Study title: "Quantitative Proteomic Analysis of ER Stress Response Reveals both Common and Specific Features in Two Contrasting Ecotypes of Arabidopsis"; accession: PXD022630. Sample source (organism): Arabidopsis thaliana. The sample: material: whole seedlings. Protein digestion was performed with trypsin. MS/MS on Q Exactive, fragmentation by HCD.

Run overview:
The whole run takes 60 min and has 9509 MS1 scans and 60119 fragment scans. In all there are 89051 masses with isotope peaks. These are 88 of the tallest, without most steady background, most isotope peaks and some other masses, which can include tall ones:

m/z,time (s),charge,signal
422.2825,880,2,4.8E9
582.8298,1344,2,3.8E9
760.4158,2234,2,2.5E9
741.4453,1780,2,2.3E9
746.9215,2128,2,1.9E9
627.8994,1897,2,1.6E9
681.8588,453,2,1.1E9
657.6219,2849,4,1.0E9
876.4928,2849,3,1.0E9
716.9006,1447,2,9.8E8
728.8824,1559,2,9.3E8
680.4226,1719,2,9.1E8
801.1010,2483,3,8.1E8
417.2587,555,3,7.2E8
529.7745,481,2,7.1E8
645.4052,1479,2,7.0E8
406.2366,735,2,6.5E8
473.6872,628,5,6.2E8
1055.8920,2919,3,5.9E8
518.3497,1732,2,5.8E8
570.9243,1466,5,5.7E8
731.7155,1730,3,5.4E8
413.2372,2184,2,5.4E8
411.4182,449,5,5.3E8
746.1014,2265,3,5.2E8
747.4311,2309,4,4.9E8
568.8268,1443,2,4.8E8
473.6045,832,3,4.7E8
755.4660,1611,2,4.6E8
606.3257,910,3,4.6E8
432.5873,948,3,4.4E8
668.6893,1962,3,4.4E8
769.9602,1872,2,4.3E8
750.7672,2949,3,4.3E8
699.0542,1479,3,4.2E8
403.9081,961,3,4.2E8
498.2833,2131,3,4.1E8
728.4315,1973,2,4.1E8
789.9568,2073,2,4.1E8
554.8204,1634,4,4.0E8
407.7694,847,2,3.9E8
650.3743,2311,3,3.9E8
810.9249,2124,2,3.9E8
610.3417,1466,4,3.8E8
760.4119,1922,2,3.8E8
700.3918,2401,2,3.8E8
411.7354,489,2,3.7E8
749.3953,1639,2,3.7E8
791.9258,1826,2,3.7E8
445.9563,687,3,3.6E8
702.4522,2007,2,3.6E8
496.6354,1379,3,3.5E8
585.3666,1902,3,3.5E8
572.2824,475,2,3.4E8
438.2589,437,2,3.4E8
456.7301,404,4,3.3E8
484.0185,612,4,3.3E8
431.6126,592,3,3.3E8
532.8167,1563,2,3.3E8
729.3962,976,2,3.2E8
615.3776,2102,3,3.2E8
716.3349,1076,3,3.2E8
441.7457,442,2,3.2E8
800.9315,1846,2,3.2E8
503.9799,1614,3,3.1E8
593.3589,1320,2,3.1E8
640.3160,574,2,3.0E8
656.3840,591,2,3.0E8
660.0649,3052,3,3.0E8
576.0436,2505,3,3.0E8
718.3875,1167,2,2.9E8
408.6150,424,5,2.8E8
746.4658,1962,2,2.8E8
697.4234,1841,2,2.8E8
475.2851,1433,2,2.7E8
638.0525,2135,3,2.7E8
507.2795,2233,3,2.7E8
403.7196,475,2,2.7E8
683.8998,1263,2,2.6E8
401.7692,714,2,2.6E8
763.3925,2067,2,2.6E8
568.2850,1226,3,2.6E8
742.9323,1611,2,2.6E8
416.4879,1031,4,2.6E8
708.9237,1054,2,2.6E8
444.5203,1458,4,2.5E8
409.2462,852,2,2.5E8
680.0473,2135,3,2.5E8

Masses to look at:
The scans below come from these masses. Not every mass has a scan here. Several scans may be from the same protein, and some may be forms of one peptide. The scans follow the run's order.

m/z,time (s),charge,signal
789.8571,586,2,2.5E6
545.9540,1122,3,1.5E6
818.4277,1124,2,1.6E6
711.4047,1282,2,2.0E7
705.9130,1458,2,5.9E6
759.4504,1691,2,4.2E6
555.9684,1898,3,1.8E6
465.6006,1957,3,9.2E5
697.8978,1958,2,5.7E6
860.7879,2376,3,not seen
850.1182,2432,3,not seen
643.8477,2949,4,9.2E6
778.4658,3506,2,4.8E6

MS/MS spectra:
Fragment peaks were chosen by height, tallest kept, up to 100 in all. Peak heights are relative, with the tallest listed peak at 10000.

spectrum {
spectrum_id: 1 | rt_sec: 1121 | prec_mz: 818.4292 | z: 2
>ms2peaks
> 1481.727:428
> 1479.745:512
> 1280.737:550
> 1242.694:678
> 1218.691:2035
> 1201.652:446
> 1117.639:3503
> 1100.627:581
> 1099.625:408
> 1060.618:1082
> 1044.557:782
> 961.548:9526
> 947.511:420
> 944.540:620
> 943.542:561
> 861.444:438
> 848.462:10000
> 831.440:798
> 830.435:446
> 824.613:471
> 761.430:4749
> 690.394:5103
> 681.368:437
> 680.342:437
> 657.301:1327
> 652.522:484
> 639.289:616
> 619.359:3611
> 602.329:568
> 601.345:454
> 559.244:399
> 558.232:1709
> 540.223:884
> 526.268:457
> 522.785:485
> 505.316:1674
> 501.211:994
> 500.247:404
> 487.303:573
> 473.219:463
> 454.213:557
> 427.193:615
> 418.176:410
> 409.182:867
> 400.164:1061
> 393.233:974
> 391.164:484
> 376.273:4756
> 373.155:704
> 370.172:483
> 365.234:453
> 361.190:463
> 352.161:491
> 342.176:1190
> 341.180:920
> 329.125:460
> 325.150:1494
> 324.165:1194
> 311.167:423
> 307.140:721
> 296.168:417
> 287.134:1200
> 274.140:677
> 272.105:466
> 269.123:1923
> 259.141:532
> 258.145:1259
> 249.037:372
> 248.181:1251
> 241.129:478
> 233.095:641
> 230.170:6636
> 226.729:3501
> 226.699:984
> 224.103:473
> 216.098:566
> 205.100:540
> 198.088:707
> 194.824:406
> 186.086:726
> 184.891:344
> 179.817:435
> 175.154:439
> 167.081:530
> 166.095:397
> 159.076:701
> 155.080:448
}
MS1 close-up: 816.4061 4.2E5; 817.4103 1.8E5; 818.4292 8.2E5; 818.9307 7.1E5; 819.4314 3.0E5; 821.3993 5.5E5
Fragment ions: 376.27: y1, 505.32: y2, 619.36: y3, 690.39: y4, 761.43: y5, 848.46: y6, 961.55: y7, 1060.62: y8, 1117.64: y9, 1218.69: y10, 186.09: b3, 287.13: b4, 418.18: b5, 487.30: y2-H2O, 601.35: y3-H2O, 602.33: y3-NH3, 831.44: y6-NH3, 943.54: y7-H2O, 1099.63: y9-H2O, 1201.65: y10-NH3, 269.12: b4-H2O, 400.16: b5-H2O, 501.21: b6-H2O, 558.23: b7-H2O, 657.30: b8-H2O, 259.14: a4, 159.08: internal GT, 198.09: internal GGT-H2O, 205.10: internal TM-CO, 216.10: internal GGT, 233.10: internal TM, 258.15: internal TGV, 391.16: internal GTMT, 230.17: tag ion, 559.24: b7-H2O M+1, 944.54: y7-H2O M+1
Best candidate: AGGTMTGVLSAANEK[+229.1629] - 99%
Protein: 1-deoxy-D-xylulose 5-phosphate reductoisomerase, chloroplastic (DXR, Q9XFS9)

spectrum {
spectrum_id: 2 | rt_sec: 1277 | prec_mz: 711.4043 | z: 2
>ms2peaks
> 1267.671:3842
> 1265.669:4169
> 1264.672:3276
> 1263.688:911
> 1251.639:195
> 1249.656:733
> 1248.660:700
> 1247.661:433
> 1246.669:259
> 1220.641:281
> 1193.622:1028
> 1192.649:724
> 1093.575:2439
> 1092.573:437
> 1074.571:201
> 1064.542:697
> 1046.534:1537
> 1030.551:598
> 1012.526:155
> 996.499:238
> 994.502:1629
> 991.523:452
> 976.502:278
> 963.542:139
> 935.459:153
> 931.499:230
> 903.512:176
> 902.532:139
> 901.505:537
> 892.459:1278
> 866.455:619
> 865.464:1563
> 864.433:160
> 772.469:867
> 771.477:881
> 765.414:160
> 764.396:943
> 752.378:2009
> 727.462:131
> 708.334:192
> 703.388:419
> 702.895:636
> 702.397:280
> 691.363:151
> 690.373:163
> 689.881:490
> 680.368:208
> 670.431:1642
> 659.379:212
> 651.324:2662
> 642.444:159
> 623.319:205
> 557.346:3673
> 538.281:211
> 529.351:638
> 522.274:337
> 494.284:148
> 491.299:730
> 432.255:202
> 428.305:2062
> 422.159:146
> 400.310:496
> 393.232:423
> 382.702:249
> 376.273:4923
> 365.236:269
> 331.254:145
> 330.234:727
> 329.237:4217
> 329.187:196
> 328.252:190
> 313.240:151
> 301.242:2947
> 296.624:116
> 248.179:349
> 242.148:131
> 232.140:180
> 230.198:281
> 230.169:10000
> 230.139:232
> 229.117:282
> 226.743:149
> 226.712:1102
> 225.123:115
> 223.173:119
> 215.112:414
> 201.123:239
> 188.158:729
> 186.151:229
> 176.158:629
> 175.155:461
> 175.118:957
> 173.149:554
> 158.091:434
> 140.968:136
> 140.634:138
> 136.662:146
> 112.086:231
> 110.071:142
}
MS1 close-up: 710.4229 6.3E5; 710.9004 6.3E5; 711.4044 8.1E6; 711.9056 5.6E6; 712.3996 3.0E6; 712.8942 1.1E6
Fragment ions: 376.27: y1, 491.30: y2, 651.32: y3, 752.38: y4, 865.46: y5, 994.50: y6, 1093.58: y7, 329.24: b1, 428.31: b2, 557.35: b3, 670.43: b4, 771.48: b5, 931.50: b6, 1046.53: b7, 538.28: y7-H2O^2, 301.24: a1, 400.31: a2, 529.35: a3, 642.44: a4, 903.51: a6, 702.40: parent-H2O^2, 702.90: parent-NH3^2, 201.12: internal VE-CO, 229.12: internal VE, 230.17: tag ion, 703.39: parent-NH3^2 M+1, 772.47: b5 M+1, 866.46: y5 M+1
Best candidate: [+229.1629]-VVELTC[+57.0215]DK[+229.1629] - 99%
Protein: 1-deoxy-D-xylulose 5-phosphate reductoisomerase, chloroplastic (DXR, Q9XFS9)

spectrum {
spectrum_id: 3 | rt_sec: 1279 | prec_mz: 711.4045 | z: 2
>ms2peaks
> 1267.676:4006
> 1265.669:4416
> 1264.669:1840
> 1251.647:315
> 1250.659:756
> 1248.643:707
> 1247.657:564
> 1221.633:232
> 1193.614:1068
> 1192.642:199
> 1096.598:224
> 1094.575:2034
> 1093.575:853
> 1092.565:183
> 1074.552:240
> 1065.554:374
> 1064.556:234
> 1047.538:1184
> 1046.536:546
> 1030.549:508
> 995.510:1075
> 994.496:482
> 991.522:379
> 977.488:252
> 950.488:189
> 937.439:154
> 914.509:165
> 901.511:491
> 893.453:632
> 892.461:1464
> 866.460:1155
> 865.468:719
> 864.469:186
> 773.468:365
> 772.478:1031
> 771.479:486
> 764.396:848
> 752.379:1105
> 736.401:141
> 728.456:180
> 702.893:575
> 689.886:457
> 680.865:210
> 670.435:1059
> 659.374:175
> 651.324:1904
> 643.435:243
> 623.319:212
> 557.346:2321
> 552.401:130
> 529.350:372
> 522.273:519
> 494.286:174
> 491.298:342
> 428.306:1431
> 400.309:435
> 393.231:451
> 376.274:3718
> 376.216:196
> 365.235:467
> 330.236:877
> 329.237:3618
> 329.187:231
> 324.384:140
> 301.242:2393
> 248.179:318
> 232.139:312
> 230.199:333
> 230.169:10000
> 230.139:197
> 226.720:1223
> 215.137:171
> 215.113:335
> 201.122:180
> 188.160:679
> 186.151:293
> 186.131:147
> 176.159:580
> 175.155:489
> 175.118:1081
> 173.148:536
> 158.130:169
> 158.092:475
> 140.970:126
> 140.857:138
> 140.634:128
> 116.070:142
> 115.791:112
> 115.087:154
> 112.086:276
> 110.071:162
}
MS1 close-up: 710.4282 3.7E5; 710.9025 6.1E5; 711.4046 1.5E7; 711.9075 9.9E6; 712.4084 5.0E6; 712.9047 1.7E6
The same precursor as scan 2 and at about the same time. Recurring here: that scan's b7, y1, y2, y3, y4, y5, y6 and y7.
Fragment ions: 376.27: y1, 491.30: y2, 651.32: y3, 752.38: y4, 865.47: y5, 994.50: y6, 1093.58: y7, 329.24: b1, 428.31: b2, 557.35: b3, 670.44: b4, 771.48: b5, 1046.54: b7, 977.49: y6-NH3, 301.24: a1, 400.31: a2, 529.35: a3, 702.89: parent-NH3^2, 230.17: tag ion, 330.24: b1 M+1
Best candidate: [+229.1629]-VVELTC[+57.0215]DK[+229.1629] - 99%
Protein: 1-deoxy-D-xylulose 5-phosphate reductoisomerase, chloroplastic (DXR, Q9XFS9)

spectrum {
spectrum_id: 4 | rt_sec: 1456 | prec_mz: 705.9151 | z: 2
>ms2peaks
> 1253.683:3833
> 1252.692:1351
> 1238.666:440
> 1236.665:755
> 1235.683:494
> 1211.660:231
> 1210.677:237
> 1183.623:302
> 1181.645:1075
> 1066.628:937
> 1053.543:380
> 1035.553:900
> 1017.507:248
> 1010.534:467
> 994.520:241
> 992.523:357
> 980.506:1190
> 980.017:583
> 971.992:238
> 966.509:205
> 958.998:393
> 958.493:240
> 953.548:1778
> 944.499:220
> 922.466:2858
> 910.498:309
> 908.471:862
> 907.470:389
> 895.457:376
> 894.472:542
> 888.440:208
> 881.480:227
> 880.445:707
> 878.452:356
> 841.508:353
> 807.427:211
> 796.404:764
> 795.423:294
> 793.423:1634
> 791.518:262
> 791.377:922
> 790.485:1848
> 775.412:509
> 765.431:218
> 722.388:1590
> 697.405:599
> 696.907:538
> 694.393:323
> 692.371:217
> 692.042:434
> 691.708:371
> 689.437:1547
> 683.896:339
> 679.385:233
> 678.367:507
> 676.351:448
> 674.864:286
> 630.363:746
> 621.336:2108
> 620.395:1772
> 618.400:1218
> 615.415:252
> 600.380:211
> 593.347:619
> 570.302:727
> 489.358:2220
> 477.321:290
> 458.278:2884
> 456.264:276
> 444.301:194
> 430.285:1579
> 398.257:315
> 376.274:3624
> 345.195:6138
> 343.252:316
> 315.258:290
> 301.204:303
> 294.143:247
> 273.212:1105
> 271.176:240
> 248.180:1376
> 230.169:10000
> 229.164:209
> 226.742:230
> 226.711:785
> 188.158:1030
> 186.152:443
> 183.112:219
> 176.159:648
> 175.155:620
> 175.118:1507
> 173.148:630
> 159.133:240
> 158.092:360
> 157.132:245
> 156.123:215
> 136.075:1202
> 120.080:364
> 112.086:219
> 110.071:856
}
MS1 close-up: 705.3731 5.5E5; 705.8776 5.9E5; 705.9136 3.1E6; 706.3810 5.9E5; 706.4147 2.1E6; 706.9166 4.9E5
Fragment ions: 376.27: y1, 489.36: y2, 618.40: y3, 689.44: y4, 790.49: y5, 953.55: y6, 1066.63: y7, 345.20: b1, 458.28: b2, 621.34: b3, 722.39: b4, 793.42: b5, 922.47: b6, 1035.55: b7, 600.38: y3-H2O, 775.41: b5-H2O, 430.29: a2, 593.35: a3, 694.39: a4, 765.43: a5, 894.47: a6, 696.91: parent-H2O^2, 697.41: parent-NH3^2, 136.08: Imm-Y, 230.17: tag ion
Best candidate: [+229.1629]-DIYTAELK[+229.1629] - 99%
Protein: Ubiquitin carboxyl-terminal hydrolase 2 (UCH2, O04482)

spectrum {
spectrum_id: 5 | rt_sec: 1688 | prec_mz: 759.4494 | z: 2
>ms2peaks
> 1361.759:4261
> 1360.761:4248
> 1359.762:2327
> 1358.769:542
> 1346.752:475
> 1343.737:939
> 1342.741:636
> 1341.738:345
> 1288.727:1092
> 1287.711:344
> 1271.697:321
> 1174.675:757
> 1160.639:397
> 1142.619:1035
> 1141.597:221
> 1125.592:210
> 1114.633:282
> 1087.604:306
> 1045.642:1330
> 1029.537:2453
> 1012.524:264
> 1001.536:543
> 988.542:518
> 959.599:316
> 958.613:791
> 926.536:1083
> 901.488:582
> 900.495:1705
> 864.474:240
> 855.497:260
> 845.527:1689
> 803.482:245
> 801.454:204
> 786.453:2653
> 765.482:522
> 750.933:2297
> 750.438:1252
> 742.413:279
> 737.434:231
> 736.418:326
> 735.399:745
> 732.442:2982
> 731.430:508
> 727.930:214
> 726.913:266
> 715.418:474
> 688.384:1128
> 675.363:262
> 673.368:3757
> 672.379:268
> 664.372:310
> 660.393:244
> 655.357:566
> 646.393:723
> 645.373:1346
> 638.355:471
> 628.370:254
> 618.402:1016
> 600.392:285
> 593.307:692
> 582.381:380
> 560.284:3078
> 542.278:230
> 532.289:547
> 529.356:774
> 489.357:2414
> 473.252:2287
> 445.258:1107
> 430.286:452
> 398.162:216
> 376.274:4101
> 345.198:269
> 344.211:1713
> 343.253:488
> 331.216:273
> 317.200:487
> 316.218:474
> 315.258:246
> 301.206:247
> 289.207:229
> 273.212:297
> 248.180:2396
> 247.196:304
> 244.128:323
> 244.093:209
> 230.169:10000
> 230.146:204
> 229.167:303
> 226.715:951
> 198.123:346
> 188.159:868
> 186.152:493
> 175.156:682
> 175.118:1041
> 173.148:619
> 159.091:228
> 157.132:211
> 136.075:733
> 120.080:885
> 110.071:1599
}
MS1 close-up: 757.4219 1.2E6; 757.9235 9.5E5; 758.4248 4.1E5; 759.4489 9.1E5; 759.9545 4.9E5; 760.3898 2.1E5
Fragment ions: 376.27: y1, 489.36: y2, 618.40: y3, 732.44: y4, 845.53: y5, 958.61: y6, 1045.64: y7, 1174.68: y8, 344.21: b1, 473.25: b2, 560.28: b3, 673.37: b4, 786.45: b5, 900.50: b6, 1029.54: b7, 1142.62: b8, 600.39: y3-H2O, 715.42: y4-NH3, 542.28: b3-H2O, 655.36: b4-H2O, 1125.59: b8-NH3, 316.22: a1, 445.26: a2, 532.29: a3, 645.37: a4, 1001.54: a7, 1114.63: a8, 750.44: parent-H2O^2, 750.93: parent-NH3^2, 244.09: internal NE, 230.17: tag ion, 901.49: b6 M+1
Best candidate: [+229.1629]-NESLINELK[+229.1629] - 99%
Protein: 1-deoxy-D-xylulose 5-phosphate reductoisomerase, chloroplastic (DXR, Q9XFS9)

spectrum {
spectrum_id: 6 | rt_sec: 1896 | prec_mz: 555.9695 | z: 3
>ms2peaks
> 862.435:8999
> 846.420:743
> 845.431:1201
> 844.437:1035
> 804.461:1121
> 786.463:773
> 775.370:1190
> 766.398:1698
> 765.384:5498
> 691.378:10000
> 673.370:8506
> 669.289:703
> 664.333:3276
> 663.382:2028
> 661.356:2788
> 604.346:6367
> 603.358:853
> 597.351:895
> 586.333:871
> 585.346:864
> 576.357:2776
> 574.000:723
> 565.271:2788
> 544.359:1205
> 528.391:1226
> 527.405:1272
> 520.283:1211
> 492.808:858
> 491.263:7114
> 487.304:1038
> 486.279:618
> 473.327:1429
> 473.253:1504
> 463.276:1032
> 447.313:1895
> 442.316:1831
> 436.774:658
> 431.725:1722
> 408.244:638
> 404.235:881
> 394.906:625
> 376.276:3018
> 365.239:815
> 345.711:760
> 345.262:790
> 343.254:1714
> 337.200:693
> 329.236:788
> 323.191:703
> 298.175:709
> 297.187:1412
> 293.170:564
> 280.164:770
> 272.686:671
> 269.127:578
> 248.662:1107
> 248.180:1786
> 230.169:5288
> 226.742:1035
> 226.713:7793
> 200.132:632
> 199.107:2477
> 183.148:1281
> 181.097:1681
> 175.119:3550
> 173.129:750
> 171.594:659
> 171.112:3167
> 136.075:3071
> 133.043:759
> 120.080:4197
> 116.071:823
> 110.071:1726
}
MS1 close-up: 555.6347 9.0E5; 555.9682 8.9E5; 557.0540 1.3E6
Fragment ions: 175.12: y1, 565.27: y4, 664.33: y5, 765.38: y6, 862.44: y7, 431.73: y7^2, 404.24: b2, 491.26: b3, 604.35: b4, 691.38: b5, 804.46: b6, 473.25: b3-H2O, 586.33: b4-H2O, 673.37: b5-H2O, 576.36: a4, 663.38: a5, 171.11: internal PT-CO, 181.10: internal PT-H2O, 199.11: internal PT, 280.16: internal SLP-H2O, 298.18: internal SLP, 120.08: Imm-F, 230.17: tag ion, 766.40: y6 M+1
Best candidate: [+229.1629]-SSSLSLPTVNFER - 99%
Protein: Uncharacterized protein (C24_LOCUS13025, A0A5S9XD64)

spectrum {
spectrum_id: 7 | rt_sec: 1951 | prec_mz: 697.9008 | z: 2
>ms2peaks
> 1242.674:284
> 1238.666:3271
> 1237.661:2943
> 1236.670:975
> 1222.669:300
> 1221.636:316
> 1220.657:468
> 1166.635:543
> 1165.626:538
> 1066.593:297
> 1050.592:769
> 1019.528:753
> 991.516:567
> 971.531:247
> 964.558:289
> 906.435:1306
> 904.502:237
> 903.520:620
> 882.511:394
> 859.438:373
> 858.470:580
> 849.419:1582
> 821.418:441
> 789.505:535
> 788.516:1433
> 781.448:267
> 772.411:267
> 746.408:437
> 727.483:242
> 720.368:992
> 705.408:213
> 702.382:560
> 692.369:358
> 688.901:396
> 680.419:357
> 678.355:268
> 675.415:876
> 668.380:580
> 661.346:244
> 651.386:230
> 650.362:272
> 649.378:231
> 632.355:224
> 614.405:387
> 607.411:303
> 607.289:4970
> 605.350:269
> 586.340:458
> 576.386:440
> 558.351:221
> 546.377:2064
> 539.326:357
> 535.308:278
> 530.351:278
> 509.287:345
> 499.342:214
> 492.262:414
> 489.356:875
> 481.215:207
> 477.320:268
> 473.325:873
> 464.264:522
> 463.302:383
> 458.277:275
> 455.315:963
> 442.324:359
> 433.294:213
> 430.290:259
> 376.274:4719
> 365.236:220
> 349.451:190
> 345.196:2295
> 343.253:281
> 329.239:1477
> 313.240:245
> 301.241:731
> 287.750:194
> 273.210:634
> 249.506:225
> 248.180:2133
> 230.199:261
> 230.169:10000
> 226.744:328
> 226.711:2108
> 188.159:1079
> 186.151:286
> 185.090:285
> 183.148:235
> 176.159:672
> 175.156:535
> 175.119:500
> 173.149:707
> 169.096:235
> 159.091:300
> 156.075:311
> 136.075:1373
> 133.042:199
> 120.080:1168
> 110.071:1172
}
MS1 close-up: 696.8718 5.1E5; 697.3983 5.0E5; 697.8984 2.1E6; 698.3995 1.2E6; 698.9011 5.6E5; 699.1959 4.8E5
Fragment ions: 376.27: y1, 489.36: y2, 546.38: y3, 675.42: y4, 788.52: y5, 903.52: y6, 1050.59: y7, 345.20: b1, 492.26: b2, 607.29: b3, 720.37: b4, 849.42: b5, 906.44: b6, 1019.53: b7, 464.26: a2, 692.37: a4, 821.42: a5, 991.52: a7, 688.90: parent-H2O^2, 120.08: Imm-F, 230.17: tag ion
Best candidate: [+229.1629]-DFDLEGLK[+229.1629] - 99%
Protein: Flavin mononucleotide hydrolase 1, chloroplatic (FHY1, Q84VZ1)
Probable co-eluting peptide: [+229.1629]-VLATLYEK[+229.1629] [z=2] - 442.32: b2, 614.41: b4, 668.38: y3, 727.48: b5, 882.51: y5

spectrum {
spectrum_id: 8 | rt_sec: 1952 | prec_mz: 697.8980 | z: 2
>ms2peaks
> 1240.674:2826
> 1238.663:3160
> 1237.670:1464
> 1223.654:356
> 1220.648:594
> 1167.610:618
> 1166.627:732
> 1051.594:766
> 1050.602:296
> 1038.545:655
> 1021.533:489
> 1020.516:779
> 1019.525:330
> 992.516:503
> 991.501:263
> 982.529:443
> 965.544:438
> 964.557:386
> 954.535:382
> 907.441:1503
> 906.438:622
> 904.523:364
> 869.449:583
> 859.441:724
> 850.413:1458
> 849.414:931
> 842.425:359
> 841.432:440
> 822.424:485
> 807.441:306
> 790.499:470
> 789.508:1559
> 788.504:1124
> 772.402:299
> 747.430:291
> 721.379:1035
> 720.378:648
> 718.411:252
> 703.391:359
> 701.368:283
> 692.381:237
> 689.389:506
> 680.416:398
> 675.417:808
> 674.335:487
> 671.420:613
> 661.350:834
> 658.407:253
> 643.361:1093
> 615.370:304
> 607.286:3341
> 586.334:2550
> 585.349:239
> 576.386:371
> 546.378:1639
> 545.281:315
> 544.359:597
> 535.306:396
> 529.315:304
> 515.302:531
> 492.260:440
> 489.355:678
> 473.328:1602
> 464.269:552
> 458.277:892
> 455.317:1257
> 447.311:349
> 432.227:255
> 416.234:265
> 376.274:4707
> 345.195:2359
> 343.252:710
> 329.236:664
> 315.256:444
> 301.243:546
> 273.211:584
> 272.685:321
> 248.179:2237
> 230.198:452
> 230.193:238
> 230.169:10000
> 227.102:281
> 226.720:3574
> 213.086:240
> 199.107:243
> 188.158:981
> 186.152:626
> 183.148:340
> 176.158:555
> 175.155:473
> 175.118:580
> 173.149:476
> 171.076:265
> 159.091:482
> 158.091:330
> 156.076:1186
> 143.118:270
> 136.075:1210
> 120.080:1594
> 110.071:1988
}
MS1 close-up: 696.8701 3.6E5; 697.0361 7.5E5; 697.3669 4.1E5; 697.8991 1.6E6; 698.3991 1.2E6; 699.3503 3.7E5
Same precursor as scan 7 and at about the same time. Shared peaks include scan 7's b6, b7, y1, y2, y3, y4, y5 and y7.
Fragment ions: 376.27: y1, 489.36: y2, 546.38: y3, 675.42: y4, 788.50: y5, 1050.60: y7, 345.20: b1, 492.26: b2, 607.29: b3, 720.38: b4, 849.41: b5, 906.44: b6, 1019.53: b7, 658.41: y4-NH3, 464.27: a2, 692.38: a4, 689.39: parent-NH3^2, 120.08: Imm-F, 230.17: tag ion
Best candidate: [+229.1629]-DFDLEGLK[+229.1629] - 99%
Protein: Flavin mononucleotide hydrolase 1, chloroplatic (FHY1, Q84VZ1)

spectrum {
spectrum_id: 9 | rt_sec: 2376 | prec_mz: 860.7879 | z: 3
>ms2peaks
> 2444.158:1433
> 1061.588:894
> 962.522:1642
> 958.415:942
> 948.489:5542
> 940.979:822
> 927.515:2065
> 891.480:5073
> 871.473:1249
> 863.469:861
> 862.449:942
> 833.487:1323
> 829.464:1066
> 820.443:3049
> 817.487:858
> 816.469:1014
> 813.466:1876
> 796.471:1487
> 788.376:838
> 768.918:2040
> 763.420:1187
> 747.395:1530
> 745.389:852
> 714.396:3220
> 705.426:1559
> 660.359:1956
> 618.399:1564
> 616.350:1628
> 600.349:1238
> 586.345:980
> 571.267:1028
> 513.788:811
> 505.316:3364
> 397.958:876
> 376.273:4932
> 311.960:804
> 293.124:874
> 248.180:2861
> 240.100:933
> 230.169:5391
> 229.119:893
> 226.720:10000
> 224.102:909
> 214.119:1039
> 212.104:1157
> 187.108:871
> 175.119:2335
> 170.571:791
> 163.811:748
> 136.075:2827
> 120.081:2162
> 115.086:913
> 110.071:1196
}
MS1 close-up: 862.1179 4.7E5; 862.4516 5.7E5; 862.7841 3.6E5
Fragment ions: 376.27: y1, 505.32: y2, 618.40: y3, 705.43: y4, 833.49: y5, 962.52: y6, 1061.59: y7, 616.35: b4, 763.42: b5, 820.44: b6, 891.48: b7, 948.49: b8, 816.47: y5-NH3, 871.47: y15-H2O^2, 745.39: b5-H2O, 863.47: a7, 571.27: internal PSSALD, 120.08: Imm-F, 230.17: tag ion
Best candidate: [+229.1629]-ASIDFGAGPSSALDVEQSLEK[+229.1629] as its M+1 isotope - 99%
Protein: Potassium transporter 13 (POT13, Q8LPL8)

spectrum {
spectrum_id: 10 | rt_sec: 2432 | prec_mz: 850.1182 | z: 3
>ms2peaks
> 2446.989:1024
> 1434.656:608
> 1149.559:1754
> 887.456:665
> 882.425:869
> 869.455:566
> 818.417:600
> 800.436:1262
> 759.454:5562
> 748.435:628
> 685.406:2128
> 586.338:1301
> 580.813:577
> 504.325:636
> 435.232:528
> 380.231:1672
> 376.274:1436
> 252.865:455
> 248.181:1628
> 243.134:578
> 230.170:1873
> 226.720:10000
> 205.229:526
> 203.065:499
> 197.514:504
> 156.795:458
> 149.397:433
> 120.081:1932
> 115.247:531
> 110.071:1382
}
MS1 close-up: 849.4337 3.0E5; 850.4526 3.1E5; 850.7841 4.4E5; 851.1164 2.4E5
Fragment ions: 376.27: y1, 504.33: y2, 759.45: y5, 380.23: y5^2, 586.34: b4, 685.41: b5, 800.44: b6, 887.46: b7, 1149.56: b9, 869.46: b7-H2O, 203.07: internal DS, 243.13: internal LE, 120.08: Imm-F, 230.17: tag ion
Best candidate: [+229.1629]-TSPAVDSFDVDALEIPGTQK[+229.1629] - 90%
Protein: Potassium transporter 13 (POT13, Q8LPL8)

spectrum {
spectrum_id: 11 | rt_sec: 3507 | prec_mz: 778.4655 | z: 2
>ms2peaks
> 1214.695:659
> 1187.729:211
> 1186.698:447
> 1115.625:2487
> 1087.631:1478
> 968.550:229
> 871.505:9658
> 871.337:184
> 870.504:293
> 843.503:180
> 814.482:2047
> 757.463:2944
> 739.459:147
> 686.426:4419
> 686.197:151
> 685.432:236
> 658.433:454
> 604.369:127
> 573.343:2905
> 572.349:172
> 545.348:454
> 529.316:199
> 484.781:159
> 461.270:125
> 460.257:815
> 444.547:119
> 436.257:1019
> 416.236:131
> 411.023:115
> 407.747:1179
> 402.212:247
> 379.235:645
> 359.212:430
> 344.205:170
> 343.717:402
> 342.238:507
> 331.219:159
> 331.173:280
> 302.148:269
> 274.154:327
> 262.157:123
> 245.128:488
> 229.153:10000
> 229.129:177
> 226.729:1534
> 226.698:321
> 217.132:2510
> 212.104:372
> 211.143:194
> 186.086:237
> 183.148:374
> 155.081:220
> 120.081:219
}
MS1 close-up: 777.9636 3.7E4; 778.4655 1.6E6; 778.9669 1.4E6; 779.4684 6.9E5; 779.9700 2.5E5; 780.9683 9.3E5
Fragment ions: 229.15: y2, 342.24: y3, 685.43: y6, 870.50: y9, 359.21: b1, 460.26: b2, 573.34: b3, 686.43: b4, 757.46: b5, 814.48: b6, 871.51: b7, 968.55: b8, 1115.63: b9, 1214.70: b10, 211.14: y2-H2O, 739.46: b5-H2O, 331.22: a1, 545.35: a3, 658.43: a4, 843.50: a7, 1087.63: a9, 1186.70: a10, 155.08: internal GP, 186.09: internal AGG, 212.10: internal GGP, 217.13: internal PF-CO, 245.13: internal PF, 302.15: internal GPF, 120.08: Imm-F
Best candidate: [+229.1629]-ETLIAGGPFVLPL - 99%
Protein: 1-deoxy-D-xylulose 5-phosphate reductoisomerase, chloroplastic (DXR, Q9XFS9)

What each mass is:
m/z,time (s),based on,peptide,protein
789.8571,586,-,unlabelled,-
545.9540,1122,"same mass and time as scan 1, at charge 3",AGGTMTGVLSAANEK[+229.1629],DXR
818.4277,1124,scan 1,AGGTMTGVLSAANEK[+229.1629],DXR
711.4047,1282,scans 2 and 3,[+229.1629]-VVELTC[+57.0215]DK[+229.1629],DXR
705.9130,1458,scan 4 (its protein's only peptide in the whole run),[+229.1629]-DIYTAELK[+229.1629],UCH2 (rests on one peptide)
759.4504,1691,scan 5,[+229.1629]-NESLINELK[+229.1629],DXR
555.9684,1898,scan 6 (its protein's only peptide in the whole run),[+229.1629]-SSSLSLPTVNFER,Uncharacterized protein (A0A5S9XD64) (rests on one peptide)
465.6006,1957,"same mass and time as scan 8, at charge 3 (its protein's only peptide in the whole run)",[+229.1629]-DFDLEGLK[+229.1629],FHY1 (rests on one peptide)
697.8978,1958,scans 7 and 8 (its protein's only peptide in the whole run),[+229.1629]-DFDLEGLK[+229.1629],FHY1 (rests on one peptide)
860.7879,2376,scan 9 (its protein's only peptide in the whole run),[+229.1629]-ASIDFGAGPSSALDVEQSLEK[+229.1629] as its M+1 isotope,POT13 (rests on one peptide)
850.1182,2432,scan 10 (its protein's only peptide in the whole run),[+229.1629]-TSPAVDSFDVDALEIPGTQK[+229.1629],POT13 (rests on one peptide)
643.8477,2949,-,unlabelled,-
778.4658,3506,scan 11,[+229.1629]-ETLIAGGPFVLPL,DXR

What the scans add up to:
- Scans 1, 2, 3, 5 and 11: 4 peptides of 1-deoxy-D-xylulose 5-phosphate reductoisomerase, chloroplastic (DXR, Q9XFS9). These scans cover residues 137-145, 205-217, 399-413 and 431-438 of its 477 residues.
- Scans 9 and 10: 2 peptides of Potassium transporter 13 (POT13, Q8LPL8). These scans cover residues 75-94 and 765-785 of its 855 residues.